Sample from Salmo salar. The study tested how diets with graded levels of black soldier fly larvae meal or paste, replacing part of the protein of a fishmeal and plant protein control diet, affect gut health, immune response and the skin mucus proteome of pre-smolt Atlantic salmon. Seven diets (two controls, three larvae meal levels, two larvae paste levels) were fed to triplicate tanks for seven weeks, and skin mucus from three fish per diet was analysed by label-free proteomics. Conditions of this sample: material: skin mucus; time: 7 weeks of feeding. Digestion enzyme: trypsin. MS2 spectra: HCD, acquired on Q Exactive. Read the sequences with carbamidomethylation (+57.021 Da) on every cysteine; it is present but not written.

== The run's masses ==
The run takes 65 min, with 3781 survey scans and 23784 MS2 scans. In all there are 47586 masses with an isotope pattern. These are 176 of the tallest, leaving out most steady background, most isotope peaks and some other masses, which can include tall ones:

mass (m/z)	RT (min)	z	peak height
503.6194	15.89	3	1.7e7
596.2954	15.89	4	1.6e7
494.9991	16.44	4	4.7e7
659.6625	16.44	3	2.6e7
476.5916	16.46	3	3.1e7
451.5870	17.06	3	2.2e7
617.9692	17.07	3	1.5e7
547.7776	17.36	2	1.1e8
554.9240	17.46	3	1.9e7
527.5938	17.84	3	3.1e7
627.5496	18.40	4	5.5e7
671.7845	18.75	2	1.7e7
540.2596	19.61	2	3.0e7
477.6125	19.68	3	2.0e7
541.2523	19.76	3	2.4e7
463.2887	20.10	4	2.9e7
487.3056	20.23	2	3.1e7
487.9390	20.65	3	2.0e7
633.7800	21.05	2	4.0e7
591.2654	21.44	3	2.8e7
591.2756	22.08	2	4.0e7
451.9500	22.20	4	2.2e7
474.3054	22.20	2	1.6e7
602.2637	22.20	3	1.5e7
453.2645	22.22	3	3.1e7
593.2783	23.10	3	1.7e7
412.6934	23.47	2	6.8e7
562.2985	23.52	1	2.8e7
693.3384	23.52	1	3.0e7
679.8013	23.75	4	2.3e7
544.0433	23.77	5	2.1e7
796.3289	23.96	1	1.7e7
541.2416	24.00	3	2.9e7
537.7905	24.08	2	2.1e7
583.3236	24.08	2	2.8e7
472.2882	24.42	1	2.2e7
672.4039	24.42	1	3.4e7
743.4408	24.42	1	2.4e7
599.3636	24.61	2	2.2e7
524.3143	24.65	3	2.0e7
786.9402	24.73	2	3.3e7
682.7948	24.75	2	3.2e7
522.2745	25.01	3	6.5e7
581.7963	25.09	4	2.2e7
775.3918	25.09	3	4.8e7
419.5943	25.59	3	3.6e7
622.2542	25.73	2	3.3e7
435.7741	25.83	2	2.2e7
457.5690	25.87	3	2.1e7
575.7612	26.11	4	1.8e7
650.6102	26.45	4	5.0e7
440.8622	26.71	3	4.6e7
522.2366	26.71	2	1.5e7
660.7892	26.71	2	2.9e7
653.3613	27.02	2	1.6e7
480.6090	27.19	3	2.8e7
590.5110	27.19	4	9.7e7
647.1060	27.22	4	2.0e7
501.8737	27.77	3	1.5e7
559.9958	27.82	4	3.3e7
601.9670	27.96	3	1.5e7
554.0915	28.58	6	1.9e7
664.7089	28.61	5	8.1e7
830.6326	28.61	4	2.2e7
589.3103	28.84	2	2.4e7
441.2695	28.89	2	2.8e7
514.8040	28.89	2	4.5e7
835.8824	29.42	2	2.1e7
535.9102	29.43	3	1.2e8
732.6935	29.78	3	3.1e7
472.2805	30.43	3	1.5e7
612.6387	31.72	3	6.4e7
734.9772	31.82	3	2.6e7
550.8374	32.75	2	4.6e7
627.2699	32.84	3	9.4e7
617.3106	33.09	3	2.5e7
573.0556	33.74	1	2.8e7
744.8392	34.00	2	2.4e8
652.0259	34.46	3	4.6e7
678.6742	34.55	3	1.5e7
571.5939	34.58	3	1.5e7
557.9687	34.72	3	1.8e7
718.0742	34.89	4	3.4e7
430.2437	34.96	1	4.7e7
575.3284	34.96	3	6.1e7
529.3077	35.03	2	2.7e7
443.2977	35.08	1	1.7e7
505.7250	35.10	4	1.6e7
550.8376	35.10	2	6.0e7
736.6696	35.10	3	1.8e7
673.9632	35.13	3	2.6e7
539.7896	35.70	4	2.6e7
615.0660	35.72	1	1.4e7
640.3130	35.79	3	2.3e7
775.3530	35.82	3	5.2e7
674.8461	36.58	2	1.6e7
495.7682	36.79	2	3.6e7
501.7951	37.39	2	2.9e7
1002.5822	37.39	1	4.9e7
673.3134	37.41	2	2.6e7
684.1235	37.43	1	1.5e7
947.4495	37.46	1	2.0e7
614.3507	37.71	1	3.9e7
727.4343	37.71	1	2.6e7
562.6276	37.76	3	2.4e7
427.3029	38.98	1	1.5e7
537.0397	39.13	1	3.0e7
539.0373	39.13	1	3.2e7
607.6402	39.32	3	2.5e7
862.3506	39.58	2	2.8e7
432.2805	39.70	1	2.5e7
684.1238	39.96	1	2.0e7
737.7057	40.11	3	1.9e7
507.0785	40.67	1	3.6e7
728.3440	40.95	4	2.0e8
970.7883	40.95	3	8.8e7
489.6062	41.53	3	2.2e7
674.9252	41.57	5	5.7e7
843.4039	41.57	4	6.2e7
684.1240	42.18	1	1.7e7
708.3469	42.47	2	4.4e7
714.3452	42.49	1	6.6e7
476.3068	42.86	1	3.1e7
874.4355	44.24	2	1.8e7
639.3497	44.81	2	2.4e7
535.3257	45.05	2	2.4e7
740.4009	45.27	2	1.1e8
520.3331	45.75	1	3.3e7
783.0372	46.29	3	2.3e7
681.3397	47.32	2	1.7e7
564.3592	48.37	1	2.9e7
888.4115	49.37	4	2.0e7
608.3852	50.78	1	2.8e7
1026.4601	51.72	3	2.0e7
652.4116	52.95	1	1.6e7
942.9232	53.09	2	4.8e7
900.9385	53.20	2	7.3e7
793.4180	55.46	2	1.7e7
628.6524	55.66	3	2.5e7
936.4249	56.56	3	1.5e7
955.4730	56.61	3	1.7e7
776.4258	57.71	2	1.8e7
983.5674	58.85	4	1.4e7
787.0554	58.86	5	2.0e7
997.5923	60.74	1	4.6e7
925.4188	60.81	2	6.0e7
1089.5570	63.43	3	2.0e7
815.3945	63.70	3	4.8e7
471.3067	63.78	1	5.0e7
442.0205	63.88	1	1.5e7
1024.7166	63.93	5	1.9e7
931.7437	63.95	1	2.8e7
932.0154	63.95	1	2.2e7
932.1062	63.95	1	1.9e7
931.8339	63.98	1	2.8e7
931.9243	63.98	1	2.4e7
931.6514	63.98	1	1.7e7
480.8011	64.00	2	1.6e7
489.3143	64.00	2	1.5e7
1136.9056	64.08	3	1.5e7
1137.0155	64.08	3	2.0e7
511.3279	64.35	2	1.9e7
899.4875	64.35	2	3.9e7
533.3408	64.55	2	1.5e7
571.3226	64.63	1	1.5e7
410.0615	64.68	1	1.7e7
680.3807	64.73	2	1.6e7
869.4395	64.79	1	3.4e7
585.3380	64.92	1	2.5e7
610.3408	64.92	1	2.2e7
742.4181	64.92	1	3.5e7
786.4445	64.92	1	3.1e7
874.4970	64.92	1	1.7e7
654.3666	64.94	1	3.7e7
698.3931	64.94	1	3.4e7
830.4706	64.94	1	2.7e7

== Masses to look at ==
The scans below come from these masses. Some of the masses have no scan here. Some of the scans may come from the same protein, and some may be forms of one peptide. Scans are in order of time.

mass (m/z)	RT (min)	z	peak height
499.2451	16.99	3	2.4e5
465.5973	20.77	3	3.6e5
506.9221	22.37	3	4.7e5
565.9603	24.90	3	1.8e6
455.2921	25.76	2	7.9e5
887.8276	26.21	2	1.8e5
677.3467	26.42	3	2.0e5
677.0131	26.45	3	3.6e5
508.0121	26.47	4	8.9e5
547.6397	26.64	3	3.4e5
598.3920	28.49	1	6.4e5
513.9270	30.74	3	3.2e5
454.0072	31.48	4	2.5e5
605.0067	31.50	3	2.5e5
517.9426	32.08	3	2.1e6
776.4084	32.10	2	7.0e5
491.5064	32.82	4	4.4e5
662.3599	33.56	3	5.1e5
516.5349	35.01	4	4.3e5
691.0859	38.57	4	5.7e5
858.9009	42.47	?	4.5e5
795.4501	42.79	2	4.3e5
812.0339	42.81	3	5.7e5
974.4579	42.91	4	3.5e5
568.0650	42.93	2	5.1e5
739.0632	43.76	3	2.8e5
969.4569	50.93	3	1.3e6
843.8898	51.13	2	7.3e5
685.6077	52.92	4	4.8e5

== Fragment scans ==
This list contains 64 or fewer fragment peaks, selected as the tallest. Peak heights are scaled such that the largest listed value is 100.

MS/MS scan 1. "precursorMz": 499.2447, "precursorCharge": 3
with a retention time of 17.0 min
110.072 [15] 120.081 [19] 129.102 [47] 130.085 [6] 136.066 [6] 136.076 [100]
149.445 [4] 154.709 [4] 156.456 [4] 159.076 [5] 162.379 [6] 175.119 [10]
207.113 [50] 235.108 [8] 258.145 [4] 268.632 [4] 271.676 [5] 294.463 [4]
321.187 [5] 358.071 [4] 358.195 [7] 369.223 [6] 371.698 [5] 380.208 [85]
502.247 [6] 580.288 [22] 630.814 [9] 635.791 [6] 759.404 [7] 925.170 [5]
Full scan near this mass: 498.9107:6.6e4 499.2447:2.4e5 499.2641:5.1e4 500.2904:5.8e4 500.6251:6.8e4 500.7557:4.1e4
What each peak is: 136.076 Y immonium | 159.076 internal TG | 175.119 y1 | 207.113 a2 | 235.108 b2 | 258.145 internal TGV | 371.698 y6-NH3(2+) | 380.208 y6(2+) | 502.247 y8(2+) | 580.288 y10(2+) | 630.814 y11(2+) | 759.404 y6
Candidates:
1. AYTGVEDPTTRER picked at isotope +1, probability 0.85
From: Envoplakin (LOC106564908, A0A1S3L7U5)

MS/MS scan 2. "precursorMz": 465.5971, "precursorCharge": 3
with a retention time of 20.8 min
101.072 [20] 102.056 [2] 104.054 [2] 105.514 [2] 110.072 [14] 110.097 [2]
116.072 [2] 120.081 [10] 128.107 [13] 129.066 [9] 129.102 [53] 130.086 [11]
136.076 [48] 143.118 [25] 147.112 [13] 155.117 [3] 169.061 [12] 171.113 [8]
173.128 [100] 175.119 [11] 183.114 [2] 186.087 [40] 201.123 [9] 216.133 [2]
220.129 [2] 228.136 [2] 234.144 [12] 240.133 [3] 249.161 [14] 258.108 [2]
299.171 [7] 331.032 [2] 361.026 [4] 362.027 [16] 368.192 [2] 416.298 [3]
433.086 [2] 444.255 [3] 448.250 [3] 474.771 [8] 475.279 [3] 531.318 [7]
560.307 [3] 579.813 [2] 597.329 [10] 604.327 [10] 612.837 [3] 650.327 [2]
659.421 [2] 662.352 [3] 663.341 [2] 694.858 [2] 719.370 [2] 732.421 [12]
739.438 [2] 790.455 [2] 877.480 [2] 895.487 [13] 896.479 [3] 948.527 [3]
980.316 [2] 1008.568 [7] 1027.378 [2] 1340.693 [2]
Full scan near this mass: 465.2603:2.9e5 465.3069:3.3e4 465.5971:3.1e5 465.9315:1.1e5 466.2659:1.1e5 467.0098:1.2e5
What each peak is: 101.072 Q immonium | 102.056 E immonium | 129.102 y1-H2O | 130.086 y1-NH3 | 136.076 Y immonium | 147.112 y1 | 173.128 a2 | 183.114 b2-H2O | 186.087 internal GQ | 201.123 b2 | 216.133 y2-H2O | 234.144 y2 | 240.133 b3-H2O | 258.108 internal EQ | 299.171 internal GQL | 368.192 b4-H2O | 448.250 y7(2+) | 475.279 y4 | 560.307 y9-NH3(2+) | 597.329 y10(2+) | 604.327 y5 | 662.352 b6 | 732.421 y6 | 790.455 b7 | 877.480 y7-H2O | 895.487 y7 | 1008.568 y8
Candidates:
1. TVGQLYKEQLSK picked at isotope +1, probability 0.90
2. AVYLGTMKDKIR, probability 0.05

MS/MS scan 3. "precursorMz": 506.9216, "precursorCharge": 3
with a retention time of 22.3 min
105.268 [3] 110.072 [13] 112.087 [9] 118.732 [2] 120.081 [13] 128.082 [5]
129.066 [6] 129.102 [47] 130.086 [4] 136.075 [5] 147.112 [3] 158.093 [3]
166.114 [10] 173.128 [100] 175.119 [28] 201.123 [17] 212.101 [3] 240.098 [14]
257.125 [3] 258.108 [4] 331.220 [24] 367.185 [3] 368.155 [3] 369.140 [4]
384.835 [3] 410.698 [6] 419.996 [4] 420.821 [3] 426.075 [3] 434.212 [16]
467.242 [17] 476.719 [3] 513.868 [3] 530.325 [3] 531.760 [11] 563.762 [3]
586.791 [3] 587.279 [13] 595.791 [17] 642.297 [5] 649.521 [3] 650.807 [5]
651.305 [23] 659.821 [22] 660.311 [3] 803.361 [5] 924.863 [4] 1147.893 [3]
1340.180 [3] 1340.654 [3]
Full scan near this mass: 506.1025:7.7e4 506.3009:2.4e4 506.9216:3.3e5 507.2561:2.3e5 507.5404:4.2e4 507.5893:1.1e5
What each peak is: 112.087 R-NH3 immonium | 158.093 y1-NH3 | 166.114 y2(2+) | 173.128 a2 | 175.119 y1 | 201.123 b2 | 240.098 internal QE-H2O | 257.125 internal QQ | 258.108 internal QE | 331.220 y2 | 367.185 y6(2+) | 410.698 y7(2+) | 467.242 y8(2+) | 531.760 y9(2+) | 586.791 y10-H2O(2+) | 587.279 y10-NH3(2+) | 595.791 y10(2+) | 651.305 y11-NH3(2+) | 659.821 y11(2+) | 803.361 y7-NH3
Candidates:
1. SLQQELSAESDRR, probability 0.99
From: Envoplakin (LOC106564908, A0A1S3L7U5)

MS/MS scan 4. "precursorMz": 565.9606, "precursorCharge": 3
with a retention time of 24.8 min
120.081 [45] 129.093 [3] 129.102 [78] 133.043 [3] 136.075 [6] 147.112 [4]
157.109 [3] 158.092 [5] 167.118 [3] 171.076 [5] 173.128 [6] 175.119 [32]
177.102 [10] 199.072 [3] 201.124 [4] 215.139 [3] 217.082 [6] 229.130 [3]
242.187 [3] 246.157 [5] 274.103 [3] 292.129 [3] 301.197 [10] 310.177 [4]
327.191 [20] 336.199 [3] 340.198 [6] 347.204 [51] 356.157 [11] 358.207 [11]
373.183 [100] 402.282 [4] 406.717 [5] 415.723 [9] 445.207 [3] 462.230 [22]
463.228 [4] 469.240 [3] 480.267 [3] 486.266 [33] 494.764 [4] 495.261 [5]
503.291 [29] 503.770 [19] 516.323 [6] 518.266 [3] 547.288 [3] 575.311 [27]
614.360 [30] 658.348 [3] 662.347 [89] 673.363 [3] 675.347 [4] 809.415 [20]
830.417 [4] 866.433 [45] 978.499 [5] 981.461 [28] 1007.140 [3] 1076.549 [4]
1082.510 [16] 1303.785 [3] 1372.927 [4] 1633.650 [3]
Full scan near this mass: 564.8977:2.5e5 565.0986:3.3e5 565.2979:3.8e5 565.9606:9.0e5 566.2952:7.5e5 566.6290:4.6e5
What each peak is: 120.081 F immonium | 157.109 y1-H2O | 158.092 y1-NH3 | 173.128 internal SL-CO | 175.119 y1 | 199.072 internal TD-H2O | 201.124 internal SL | 217.082 internal TD | 229.130 y2-NH3 | 242.187 internal IK | 246.157 y2 | 274.103 internal TDG | 292.129 internal GFS | 347.204 y3 | 356.157 b3-NH3 | 358.207 b6(2+) | 373.183 b3 | 406.717 b7-H2O(2+) | 415.723 b7(2+) | 445.207 y4-NH3 | 462.230 y4 | 469.240 b4-NH3 | 486.266 b4 | 575.311 y5 | 614.360 b5 | 662.347 y6 | 675.347 b12(2+) | 809.415 y7 | 866.433 y8 | 981.461 y9 | 1082.510 y10
Candidates:
1. RTDIKTDGFSLDTAR, probability 0.99
From: calpain-2 (LOC106589959, A0A1S3Q7N2)

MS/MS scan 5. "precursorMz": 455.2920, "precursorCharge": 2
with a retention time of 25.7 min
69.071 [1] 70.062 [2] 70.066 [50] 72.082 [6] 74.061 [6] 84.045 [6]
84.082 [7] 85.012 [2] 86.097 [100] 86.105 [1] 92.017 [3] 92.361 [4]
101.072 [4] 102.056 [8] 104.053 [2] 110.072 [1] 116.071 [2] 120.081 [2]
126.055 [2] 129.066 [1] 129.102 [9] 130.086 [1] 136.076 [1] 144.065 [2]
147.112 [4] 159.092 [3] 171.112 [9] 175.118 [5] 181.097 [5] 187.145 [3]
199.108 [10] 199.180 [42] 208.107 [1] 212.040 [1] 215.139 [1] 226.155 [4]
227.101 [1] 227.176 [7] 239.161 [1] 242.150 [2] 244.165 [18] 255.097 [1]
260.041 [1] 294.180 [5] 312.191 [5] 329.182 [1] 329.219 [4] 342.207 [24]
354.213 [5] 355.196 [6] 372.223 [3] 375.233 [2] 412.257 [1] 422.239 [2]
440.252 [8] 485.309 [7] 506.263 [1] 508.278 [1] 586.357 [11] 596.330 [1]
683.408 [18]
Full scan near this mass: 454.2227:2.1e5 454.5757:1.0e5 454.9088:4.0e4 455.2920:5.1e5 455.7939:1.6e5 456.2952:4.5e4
What each peak is: 70.066 P immonium | 84.045 Q-NH3 immonium | 84.082 K-NH3 immonium | 86.097 L/I immonium | 101.072 Q immonium | 129.102 y1-H2O | 130.086 y1-NH3 | 147.112 y1 | 171.112 internal PT-CO | 181.097 internal PT-H2O | 187.145 internal TI-CO | 199.108 internal PT | 199.180 a2 | 215.139 internal TI | 226.155 y2-H2O | 227.176 b2 | 242.150 internal IQ | 244.165 y2 | 294.180 internal IPT-H2O | 312.191 internal IPT | 342.207 y6(2+) | 354.213 y3-H2O | 355.196 y3-NH3 | 372.223 y3 | 440.252 internal PTIQ | 485.309 y4 | 586.357 y5 | 683.408 y6
Candidates:
1. IIPTIQPK, probability 0.99
From: Envoplakin (LOC106564908, A0A1S3L7U5)

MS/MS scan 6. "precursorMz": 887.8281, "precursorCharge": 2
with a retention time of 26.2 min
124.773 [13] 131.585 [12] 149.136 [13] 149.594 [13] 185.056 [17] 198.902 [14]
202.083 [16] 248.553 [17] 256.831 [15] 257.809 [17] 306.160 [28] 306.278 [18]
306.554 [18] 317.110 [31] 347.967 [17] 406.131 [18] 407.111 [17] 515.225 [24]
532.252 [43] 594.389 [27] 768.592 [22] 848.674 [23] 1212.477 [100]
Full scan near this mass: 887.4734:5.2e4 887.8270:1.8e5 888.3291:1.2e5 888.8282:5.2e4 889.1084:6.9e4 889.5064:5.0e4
What each peak is: 185.056 b2-NH3 | 202.083 b2 | 306.160 y2 | 317.110 b3 | 515.225 y4-NH3 | 532.252 y4 | 1212.477 y11
Candidates:
1. SNDMDGSGCMSTPEMR, probability 0.90
From: calpain-2 (LOC106589959, A0A1S3Q7N2)

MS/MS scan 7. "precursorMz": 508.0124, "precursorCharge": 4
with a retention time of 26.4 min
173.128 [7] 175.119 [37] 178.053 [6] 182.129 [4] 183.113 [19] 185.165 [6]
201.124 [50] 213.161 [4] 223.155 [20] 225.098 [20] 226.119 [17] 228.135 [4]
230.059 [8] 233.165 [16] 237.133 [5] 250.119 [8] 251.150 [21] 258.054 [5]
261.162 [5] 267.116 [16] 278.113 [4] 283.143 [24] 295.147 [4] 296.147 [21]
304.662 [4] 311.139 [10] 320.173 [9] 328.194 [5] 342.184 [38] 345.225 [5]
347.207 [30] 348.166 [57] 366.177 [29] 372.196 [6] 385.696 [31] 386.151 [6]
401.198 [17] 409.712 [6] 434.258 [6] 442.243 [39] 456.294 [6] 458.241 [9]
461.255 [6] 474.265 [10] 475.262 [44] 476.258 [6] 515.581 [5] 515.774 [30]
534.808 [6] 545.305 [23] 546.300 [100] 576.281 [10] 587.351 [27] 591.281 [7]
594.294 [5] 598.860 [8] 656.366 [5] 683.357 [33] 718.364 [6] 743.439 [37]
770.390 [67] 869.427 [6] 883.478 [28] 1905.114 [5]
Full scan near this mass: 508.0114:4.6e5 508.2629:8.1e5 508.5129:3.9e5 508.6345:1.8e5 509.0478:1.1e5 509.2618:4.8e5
What each peak is: 175.119 y1 | 201.124 a2 | 223.155 internal HL-CO | 225.098 internal SH | 233.165 internal FL-CO | 237.133 internal VH | 250.119 internal NY-CO | 251.150 internal HL | 261.162 internal FL | 278.113 internal NY | 283.143 internal YF-CO | 311.139 internal YF | 342.184 y6(2+) | 347.207 y3 | 348.166 b3-H2O | 366.177 b3 | 385.696 y7(2+) | 409.712 b7-H2O(2+) | 442.243 y8(2+) | 458.241 y4-NH3 | 461.255 b4-H2O | 475.262 y4 | 515.774 y9(2+) | 546.300 y5 | 576.281 b5-H2O | 594.294 b5 | 683.357 y6 | 770.390 y7 | 883.478 y8
Candidates:
1. EVHLDKNYFLSHAQTAR, probability 0.99
From: calpain-2 (LOC106589959, A0A1S3Q7N2)

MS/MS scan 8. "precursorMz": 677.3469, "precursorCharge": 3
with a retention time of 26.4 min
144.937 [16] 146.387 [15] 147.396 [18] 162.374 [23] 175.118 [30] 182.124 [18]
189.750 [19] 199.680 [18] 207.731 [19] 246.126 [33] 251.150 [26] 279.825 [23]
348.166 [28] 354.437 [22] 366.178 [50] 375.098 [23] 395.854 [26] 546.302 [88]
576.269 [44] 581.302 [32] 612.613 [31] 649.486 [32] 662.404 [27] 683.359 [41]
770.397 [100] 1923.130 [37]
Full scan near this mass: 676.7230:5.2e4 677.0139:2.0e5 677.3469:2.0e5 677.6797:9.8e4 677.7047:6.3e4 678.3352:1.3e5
What each peak is: 175.118 y1 | 251.150 internal HL | 348.166 b3-H2O | 366.178 b3 | 546.302 y5 | 576.269 b5-H2O | 683.359 y6 | 770.397 y7
Candidates:
1. EVHLDKNYFLSHAQTAR picked at isotope +1, probability 0.90
From: calpain-2 (LOC106589959, A0A1S3Q7N2)

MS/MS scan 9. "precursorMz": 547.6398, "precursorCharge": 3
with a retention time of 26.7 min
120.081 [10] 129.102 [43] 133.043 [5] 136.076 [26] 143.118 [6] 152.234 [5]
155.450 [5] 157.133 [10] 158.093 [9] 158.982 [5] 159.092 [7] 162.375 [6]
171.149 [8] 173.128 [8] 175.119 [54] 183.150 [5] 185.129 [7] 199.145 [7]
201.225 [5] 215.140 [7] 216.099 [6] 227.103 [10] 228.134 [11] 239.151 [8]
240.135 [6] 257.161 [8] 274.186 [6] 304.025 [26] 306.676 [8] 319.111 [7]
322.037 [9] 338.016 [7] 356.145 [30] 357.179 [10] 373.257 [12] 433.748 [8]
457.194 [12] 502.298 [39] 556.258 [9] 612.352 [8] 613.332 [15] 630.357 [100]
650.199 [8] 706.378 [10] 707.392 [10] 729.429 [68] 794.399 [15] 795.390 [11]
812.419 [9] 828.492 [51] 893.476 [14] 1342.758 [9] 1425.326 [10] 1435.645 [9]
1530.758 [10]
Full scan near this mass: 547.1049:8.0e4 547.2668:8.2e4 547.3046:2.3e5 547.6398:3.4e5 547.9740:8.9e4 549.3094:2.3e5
What each peak is: 158.093 y1-NH3 | 171.149 internal VV-CO | 175.119 y1 | 199.145 internal VV | 227.103 internal PE | 228.134 internal VQ | 239.151 b2-H2O | 240.135 b2-NH3 | 257.161 b2 | 274.186 y2 | 306.676 y5-H2O(2+) | 356.145 internal PEE | 357.179 b6(2+) | 373.257 y3 | 457.194 internal PEET | 502.298 y4 | 556.258 internal PEETV | 612.352 y5-H2O | 613.332 y5-NH3 | 630.357 y5 | 729.429 y6 | 794.399 b7-H2O | 795.390 b7-NH3 | 812.419 b7 | 828.492 y7 | 893.476 b8-H2O
Candidates:
1. QKPEETVVVQEVVR picked at isotope +1, probability 0.99
From: Envoplakin (LOC106564908, A0A1S3L7U5)

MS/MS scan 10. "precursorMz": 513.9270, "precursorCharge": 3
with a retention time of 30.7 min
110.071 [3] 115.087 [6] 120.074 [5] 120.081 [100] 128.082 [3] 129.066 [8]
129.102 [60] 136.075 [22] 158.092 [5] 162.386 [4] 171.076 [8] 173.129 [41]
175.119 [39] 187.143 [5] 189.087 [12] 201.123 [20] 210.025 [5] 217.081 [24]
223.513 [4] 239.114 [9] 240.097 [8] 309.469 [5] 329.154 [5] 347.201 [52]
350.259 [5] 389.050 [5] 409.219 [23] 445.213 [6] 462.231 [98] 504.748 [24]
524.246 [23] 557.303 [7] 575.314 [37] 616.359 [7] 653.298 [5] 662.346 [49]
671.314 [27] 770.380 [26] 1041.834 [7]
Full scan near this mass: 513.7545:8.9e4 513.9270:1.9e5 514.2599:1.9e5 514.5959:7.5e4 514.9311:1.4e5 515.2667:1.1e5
Relative to scan 4, this peptide measures about 156.10 Da lighter. The peaks in common include scan 4's y1, y3, y4, y5 and y6. Shifted by that mass: scan 4's b3 to 217.081 (b2 here).
What each peak is: 120.081 F immonium | 158.092 y1-NH3 | 173.129 internal SL-CO | 175.119 y1 | 189.087 a2 | 201.123 internal SL | 217.081 b2 | 329.154 b6-NH3(2+) | 347.201 y3 | 462.231 y4 | 557.303 y5-H2O | 575.314 y5 | 662.346 y6 | 770.380 precursor(2+)
Candidates:
1. TDIKTDGFSLDTAR, probability 0.90
From: calpain-2 (LOC106589959, A0A1S3Q7N2)

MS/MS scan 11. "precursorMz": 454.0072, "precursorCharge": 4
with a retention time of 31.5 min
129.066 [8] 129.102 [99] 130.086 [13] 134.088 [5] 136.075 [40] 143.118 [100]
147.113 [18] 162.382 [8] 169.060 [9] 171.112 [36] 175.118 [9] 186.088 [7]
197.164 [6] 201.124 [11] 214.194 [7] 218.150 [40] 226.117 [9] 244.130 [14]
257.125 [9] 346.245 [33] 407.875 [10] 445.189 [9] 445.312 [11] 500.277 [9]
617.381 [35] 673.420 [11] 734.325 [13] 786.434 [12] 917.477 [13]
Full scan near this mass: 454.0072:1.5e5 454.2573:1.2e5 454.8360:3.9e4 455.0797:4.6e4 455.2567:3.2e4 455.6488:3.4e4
What each peak is: 129.066 internal AG | 129.102 y1-H2O | 130.086 y1-NH3 | 143.118 a2 | 147.113 y1 | 171.112 b2 | 186.088 internal GQ | 201.124 y2-NH3 | 218.150 y2 | 244.130 internal DK | 257.125 internal AGQ | 346.245 y3 | 445.312 y4 | 673.420 y6 | 786.434 y14(2+)
Candidates:
1. AVAGQLDKLDEDLVKAK, probability 0.99
From: Envoplakin (LOC106564908, A0A1S3L7U5)

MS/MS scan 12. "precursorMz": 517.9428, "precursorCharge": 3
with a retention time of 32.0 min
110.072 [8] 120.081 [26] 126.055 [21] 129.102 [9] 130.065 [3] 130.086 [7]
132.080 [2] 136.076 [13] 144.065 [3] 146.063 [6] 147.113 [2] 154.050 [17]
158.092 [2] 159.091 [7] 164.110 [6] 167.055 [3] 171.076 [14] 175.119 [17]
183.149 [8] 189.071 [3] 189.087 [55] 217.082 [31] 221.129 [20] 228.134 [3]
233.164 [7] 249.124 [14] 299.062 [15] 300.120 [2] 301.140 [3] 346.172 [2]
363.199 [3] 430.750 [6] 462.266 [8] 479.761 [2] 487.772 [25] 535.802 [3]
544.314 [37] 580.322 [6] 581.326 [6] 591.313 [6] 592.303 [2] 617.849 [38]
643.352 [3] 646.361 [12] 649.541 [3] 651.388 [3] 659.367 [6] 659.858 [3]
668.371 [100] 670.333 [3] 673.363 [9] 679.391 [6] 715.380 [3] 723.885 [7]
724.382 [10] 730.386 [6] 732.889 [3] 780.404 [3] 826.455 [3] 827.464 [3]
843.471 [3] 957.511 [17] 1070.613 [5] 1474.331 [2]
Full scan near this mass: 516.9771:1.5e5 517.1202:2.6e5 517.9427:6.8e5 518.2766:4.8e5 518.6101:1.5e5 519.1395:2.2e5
What each peak is: 120.081 F immonium | 158.092 y1-NH3 | 175.119 y1 | 189.087 a2 | 217.082 b2 | 221.129 internal TF-CO | 228.134 internal IN | 249.124 internal TF | 300.120 b3-H2O | 346.172 y3-NH3 | 363.199 y3 | 430.750 y7(2+) | 462.266 y4 | 487.772 y8(2+) | 535.802 y9-NH3(2+) | 544.314 y9(2+) | 591.313 y5 | 617.849 y10(2+) | 659.367 y11-H2O(2+) | 659.858 y11-NH3(2+) | 668.371 y11(2+) | 723.885 y12-H2O(2+) | 724.382 y12-NH3(2+) | 730.386 y6-NH3 | 732.889 y12(2+) | 843.471 y7-NH3 | 957.511 y8-NH3
Candidates:
1. SETFINLREVSTR, probability 0.99
From: calpain-2 (LOC106589959, A0A1S3Q7N2)

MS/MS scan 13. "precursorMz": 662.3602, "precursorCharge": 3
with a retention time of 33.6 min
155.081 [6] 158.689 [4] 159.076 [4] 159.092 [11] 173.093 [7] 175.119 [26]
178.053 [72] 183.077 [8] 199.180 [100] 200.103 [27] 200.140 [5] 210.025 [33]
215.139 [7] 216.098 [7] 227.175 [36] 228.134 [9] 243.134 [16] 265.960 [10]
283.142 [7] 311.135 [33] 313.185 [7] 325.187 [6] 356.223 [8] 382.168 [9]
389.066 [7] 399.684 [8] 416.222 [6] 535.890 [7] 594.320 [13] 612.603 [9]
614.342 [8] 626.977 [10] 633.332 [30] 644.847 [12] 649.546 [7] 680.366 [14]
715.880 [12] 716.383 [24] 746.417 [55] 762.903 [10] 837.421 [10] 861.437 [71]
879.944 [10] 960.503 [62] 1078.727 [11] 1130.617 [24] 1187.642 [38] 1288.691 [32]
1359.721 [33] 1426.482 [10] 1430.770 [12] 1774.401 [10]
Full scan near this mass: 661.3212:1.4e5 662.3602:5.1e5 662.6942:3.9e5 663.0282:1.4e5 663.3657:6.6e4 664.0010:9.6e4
What each peak is: 155.081 internal AT-H2O | 159.076 internal TG | 173.093 internal AT | 175.119 y1 | 199.180 a2 | 200.103 internal AQ | 215.139 internal LE-CO | 216.098 internal TGG | 227.175 b2 | 228.134 internal GGI | 243.134 internal LE | 356.223 b3 | 594.320 y11(2+) | 633.332 y5 | 644.847 y12(2+) | 680.366 y13(2+) | 715.880 y14(2+) | 746.417 y6 | 861.437 y7 | 879.944 y17(2+) | 960.503 y8 | 1130.617 y10 | 1187.642 y11 | 1288.691 y12 | 1359.721 y13 | 1430.770 y14
Candidates:
1. LLEAQAATGGIVDISNKER, probability 0.99
From: Envoplakin (LOC106564908, A0A1S3L7U5)

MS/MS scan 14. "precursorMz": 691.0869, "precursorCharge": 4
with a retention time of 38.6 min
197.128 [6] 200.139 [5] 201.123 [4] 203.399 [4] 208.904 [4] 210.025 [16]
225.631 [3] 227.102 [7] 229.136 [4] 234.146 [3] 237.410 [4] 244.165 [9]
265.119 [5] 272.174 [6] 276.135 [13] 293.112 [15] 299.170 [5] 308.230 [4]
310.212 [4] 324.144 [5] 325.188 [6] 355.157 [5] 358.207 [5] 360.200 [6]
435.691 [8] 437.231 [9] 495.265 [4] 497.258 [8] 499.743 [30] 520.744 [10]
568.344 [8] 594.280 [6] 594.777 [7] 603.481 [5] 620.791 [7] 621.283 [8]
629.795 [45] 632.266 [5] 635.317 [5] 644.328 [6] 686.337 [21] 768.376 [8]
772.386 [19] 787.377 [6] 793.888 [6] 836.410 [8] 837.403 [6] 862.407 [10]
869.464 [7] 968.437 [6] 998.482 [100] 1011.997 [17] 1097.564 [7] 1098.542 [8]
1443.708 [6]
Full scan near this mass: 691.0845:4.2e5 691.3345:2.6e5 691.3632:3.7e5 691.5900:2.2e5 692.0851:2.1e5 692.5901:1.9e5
What each peak is: 197.128 internal VP | 200.139 b2 | 227.102 internal PE | 265.119 internal YE-CO | 276.135 internal QF | 293.112 internal YE | 360.200 y3 | 435.691 b8(2+) | 497.258 y4 | 499.743 y8(2+) | 520.744 b10(2+) | 594.280 b11(2+) | 594.777 b11(2+) M+1 | 620.791 b12-H2O(2+) | 621.283 b12-NH3(2+) | 629.795 b12(2+) | 632.266 b6 | 644.328 y5 | 686.337 b13(2+) | 772.386 y6 | 998.482 y8 | 1097.564 y9
Candidates:
1. KAGEDMHTIGFAIYEVPEQFHGQR picked at isotope +1, probability 0.99
From: calpain-2 (LOC106589959, A0A1S3Q7N2)

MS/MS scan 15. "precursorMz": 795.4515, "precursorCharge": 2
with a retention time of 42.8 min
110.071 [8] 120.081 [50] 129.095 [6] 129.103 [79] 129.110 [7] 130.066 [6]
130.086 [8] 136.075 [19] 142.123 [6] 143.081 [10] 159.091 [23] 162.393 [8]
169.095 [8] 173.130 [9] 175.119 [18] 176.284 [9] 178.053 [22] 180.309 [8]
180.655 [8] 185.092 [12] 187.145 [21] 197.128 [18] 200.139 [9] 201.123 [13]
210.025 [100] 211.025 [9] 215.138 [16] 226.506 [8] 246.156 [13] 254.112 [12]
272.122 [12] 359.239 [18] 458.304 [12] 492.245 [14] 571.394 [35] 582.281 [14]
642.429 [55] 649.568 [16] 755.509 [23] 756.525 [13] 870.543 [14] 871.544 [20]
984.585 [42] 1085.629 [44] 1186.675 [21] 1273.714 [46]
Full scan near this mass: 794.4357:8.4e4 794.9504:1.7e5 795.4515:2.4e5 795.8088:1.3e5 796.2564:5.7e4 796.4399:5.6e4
What each peak is: 175.119 y1 | 187.145 a2 | 197.128 b2-H2O | 215.138 b2 | 246.156 y2 | 359.239 y3 | 458.304 y4 | 571.394 y5 | 642.429 y6 | 755.509 y7 | 870.543 y8 | 871.544 y8 M+1 | 984.585 y9 | 1085.629 y10 | 1186.675 y11 | 1273.714 y12
Candidates:
1. ITTSTTNDLALVIAR picked at isotope +1, probability 0.99
From: Envoplakin (LOC106564908, A0A1S3L7U5)

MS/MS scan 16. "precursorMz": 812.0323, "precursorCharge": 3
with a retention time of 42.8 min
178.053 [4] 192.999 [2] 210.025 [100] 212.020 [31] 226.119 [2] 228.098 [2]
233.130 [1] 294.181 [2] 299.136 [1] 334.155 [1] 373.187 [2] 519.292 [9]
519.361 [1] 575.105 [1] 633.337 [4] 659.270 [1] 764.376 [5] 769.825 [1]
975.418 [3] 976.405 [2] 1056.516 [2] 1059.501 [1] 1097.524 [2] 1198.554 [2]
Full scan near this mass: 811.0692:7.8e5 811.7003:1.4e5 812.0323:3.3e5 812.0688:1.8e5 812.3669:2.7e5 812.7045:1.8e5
What each peak is: 228.098 b3-H2O | 294.181 y2 | 299.136 b4-H2O | 519.292 y4 | 633.337 y5 | 764.376 y6 | 1097.524 y8
Candidates:
1. GSTAGGCRNNPYTFWMNPQFK picked at isotope +1, probability 0.85
From: calpain-2 (LOC106589959, A0A1S3Q7N2)

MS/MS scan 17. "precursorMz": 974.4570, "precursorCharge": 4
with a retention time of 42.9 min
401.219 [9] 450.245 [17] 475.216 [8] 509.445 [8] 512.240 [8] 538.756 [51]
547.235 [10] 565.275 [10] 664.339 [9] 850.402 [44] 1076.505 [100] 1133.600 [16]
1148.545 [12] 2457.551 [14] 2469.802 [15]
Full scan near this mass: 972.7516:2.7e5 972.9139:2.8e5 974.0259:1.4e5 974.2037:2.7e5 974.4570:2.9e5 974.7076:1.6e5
What each peak is: 450.245 y4 | 512.240 internal PEGEV | 538.756 y10(2+) | 565.275 y5 | 664.339 y6 | 850.402 y8 | 1076.505 y10 | 1133.600 b10 | 1148.545 b31(3+)
Candidates:
1. VFSEKQAETLPCDDPVKAELEDDTVPEGEVDAGFR picked at isotope +2, probability 0.60
From: calpain-2 (LOC106589959, A0A1S3Q7N2), if the peptide is right

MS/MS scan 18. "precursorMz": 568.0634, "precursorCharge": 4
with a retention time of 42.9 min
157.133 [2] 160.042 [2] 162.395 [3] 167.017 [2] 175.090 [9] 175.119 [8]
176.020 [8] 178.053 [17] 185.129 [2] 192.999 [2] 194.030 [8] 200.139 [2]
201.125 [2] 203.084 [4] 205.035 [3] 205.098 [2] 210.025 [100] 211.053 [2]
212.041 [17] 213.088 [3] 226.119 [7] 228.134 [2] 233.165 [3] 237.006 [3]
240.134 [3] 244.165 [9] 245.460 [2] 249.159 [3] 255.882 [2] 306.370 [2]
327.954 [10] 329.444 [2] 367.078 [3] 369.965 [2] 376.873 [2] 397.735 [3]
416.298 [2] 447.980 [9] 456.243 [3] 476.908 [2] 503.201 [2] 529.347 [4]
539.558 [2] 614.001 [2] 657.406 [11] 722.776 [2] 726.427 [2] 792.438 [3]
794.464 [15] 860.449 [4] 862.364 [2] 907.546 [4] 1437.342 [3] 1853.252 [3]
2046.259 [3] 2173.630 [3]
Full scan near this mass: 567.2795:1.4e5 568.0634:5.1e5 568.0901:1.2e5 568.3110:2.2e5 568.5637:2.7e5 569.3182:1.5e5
What each peak is: 175.090 a2 | 175.119 y1 | 203.084 b2 | 397.735 y7(2+) | 529.347 y5 | 657.406 y6 | 792.438 y14(2+) | 794.464 y7 | 907.546 y8
Candidates:
1. MALNKAGFSLNNTLHQVLAAR, probability 0.90
From: calpain-2 (LOC106589959, A0A1S3Q7N2)

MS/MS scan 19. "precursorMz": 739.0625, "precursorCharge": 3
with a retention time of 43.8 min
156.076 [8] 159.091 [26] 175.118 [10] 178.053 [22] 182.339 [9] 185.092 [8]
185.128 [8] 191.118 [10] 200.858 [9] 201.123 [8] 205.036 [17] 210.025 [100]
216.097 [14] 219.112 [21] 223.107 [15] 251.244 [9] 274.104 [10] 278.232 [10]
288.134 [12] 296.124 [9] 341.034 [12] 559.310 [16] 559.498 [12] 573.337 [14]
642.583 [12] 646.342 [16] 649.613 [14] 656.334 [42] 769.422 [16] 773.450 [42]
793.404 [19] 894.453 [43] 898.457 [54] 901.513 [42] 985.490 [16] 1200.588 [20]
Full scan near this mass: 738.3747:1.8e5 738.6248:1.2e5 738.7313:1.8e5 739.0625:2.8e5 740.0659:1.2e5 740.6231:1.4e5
What each peak is: 573.337 y5 | 656.334 b6 | 769.422 b7 | 773.450 y7 | 898.457 b8 | 901.513 y8 | 985.490 b9 | 1200.588 b11
Candidates:
1. AAERDLIESSQLQSLLNAQK picked at isotope +1, probability 0.90
From: Envoplakin (LOC106564908, A0A1S3L7U5)

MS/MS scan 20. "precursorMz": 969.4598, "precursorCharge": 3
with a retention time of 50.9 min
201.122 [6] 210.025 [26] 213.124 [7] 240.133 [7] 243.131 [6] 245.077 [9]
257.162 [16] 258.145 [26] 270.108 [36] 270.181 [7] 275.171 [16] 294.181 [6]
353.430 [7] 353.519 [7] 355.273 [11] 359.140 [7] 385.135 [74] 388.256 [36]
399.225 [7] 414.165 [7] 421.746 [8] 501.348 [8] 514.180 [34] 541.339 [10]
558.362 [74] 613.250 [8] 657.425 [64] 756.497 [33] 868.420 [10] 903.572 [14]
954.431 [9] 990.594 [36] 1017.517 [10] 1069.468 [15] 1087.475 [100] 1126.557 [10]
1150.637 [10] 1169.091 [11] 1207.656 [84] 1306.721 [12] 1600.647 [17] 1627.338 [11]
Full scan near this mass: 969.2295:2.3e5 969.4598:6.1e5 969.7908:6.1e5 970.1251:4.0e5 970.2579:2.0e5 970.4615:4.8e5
What each peak is: 245.077 internal ED | 257.162 y2-H2O | 258.145 y2-NH3 | 270.108 internal DPG | 270.181 internal VGL | 275.171 y2 | 355.273 b3 | 385.135 internal DDPG | 388.256 y3 | 501.348 y4 | 514.180 internal PGDDE | 541.339 y5-NH3 | 558.362 y5 | 613.250 internal PGDDEV | 657.425 y6 | 756.497 y7 | 903.572 y8 | 954.431 b8-H2O | 990.594 y9 | 1069.468 b9-H2O | 1087.475 b9 | 1150.637 y10 | 1207.656 y11 | 1306.721 y12 | 1600.647 b14
Candidates:
1. IKLEEEDDDPGDDEVGCSFVVGLIQK, probability 0.99
From: calpain-2 (LOC106589959, A0A1S3Q7N2)

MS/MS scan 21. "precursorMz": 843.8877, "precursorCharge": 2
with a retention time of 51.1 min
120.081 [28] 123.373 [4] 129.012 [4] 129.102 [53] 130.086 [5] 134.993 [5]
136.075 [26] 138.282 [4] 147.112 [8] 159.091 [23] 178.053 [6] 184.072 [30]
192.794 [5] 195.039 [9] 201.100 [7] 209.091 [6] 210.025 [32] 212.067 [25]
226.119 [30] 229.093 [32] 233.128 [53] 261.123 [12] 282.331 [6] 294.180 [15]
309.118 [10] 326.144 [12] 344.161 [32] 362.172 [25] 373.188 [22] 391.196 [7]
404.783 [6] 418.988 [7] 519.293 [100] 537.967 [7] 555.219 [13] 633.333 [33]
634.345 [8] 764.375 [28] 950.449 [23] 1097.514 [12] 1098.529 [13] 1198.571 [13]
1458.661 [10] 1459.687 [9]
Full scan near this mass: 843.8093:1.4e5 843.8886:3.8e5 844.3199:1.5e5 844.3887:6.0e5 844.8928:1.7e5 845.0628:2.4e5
What each peak is: 120.081 F immonium | 129.102 y1-H2O | 130.086 y1-NH3 | 136.075 Y immonium | 147.112 y1 | 159.091 W immonium | 201.100 a2 | 212.067 b2-NH3 | 226.119 internal PQ | 229.093 b2 | 233.128 internal PY-CO | 261.123 internal PY | 294.180 y2 | 309.118 b3-NH3 | 326.144 b3 | 344.161 internal PYT-H2O | 362.172 internal PYT | 373.188 internal PQF | 519.293 y4 | 633.333 y5 | 764.375 y6 | 950.449 y7 | 1097.514 y8 | 1198.571 y9 | 1458.661 y11
Candidates:
1. NNPYTFWMNPQFK, probability 0.99
From: calpain-2 (LOC106589959, A0A1S3Q7N2)

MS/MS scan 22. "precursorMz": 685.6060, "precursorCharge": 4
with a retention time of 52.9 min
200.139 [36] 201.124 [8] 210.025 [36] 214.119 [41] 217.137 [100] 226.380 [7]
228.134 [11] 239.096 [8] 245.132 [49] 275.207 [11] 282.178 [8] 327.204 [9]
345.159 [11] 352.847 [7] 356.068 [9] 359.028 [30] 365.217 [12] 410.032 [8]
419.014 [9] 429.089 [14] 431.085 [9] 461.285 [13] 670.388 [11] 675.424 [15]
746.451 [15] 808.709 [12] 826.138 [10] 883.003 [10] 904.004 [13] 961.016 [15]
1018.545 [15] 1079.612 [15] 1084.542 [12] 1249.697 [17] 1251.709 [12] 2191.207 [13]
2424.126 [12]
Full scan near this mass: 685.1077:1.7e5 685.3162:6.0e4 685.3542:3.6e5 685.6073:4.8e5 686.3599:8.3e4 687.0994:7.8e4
What each peak is: 217.137 a2 | 228.134 internal GLG | 245.132 b2 | 275.207 y2 | 327.204 internal VNL | 345.159 internal MVN | 365.217 y6-NH3(2+) | 461.285 y3 | 675.424 y5 | 746.451 y6 | 904.004 y17(2+) | 1084.542 y20(2+) | 1249.697 y11
Candidates:
1. IMVNLMDDSGN(+0.98)GKLGLGEFATLWKK picked at isotope +1, probability 0.50
2. IMVNLMDDSGNGKLGLGEFATLWKK picked at isotope +2, probability 0.35
3. IMVN(+0.98)LMDDSGNGKLGLGEFATLWKK picked at isotope +1, probability 0.05
From: calpain-2 (LOC106589959, A0A1S3Q7N2)

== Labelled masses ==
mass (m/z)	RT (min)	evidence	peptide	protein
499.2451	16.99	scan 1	AYTGVEDPTTRER picked at isotope +1	Envoplakin (A0A1S3L7U5)
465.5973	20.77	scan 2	TVGQLYKEQLSK picked at isotope +1	-
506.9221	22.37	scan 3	SLQQELSAESDRR	Envoplakin (A0A1S3L7U5)
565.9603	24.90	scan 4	RTDIKTDGFSLDTAR	calpain-2 (A0A1S3Q7N2)
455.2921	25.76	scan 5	IIPTIQPK	Envoplakin (A0A1S3L7U5)
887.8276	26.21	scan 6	SNDMDGSGCMSTPEMR	calpain-2 (A0A1S3Q7N2)
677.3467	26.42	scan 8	EVHLDKNYFLSHAQTAR picked at isotope +1	calpain-2 (A0A1S3Q7N2)
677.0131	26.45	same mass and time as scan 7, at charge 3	EVHLDKNYFLSHAQTAR	calpain-2 (A0A1S3Q7N2)
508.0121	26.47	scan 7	EVHLDKNYFLSHAQTAR	calpain-2 (A0A1S3Q7N2)
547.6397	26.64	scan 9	QKPEETVVVQEVVR picked at isotope +1	Envoplakin (A0A1S3L7U5)
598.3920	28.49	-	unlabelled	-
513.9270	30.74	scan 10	TDIKTDGFSLDTAR	calpain-2 (A0A1S3Q7N2)
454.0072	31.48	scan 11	AVAGQLDKLDEDLVKAK	Envoplakin (A0A1S3L7U5)
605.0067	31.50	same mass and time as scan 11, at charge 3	AVAGQLDKLDEDLVKAK	Envoplakin (A0A1S3L7U5)
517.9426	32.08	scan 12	SETFINLREVSTR	calpain-2 (A0A1S3Q7N2)
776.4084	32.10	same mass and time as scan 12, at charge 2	SETFINLREVSTR	calpain-2 (A0A1S3Q7N2)
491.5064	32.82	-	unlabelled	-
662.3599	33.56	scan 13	LLEAQAATGGIVDISNKER	Envoplakin (A0A1S3L7U5)
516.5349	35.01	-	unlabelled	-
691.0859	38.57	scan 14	KAGEDMHTIGFAIYEVPEQFHGQR picked at isotope +1	calpain-2 (A0A1S3Q7N2)
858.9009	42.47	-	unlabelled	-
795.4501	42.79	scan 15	ITTSTTNDLALVIAR picked at isotope +1	Envoplakin (A0A1S3L7U5)
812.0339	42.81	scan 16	GSTAGGCRNNPYTFWMNPQFK picked at isotope +1	calpain-2 (A0A1S3Q7N2)
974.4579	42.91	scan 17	VFSEKQAETLPCDDPVKAELEDDTVPEGEVDAGFR picked at isotope +2 (uncertain)	calpain-2 (A0A1S3Q7N2), if the peptide is right
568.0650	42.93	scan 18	MALNKAGFSLNNTLHQVLAAR	calpain-2 (A0A1S3Q7N2)
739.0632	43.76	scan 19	AAERDLIESSQLQSLLNAQK picked at isotope +1	Envoplakin (A0A1S3L7U5)
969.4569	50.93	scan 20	IKLEEEDDDPGDDEVGCSFVVGLIQK	calpain-2 (A0A1S3Q7N2)
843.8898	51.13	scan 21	NNPYTFWMNPQFK	calpain-2 (A0A1S3Q7N2)
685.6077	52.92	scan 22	IMVNLMDDSGN(+0.98)GKLGLGEFATLWKK picked at isotope +1 (uncertain)	calpain-2 (A0A1S3Q7N2)

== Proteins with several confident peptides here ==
- Scans 1, 3, 5, 9, 11, 13, 15 and 19: 8 peptides of Envoplakin (LOC106564908, A0A1S3L7U5). These scans cover residues 16-30, 506-522, 871-883, 1081-1088, 1319-1332, 1804-1822 and 1828-1860 of its 1980 residues.
- Scans 4, 6, 7, 8, 10, 12, 14, 16, 18, 20, 21 and 22: 11 peptides of calpain-2 (LOC106589959, A0A1S3Q7N2). These scans cover residues 367-413, 420-473, 563-602 and 612-648 of its 699 residues. Scan 17 may belong here too.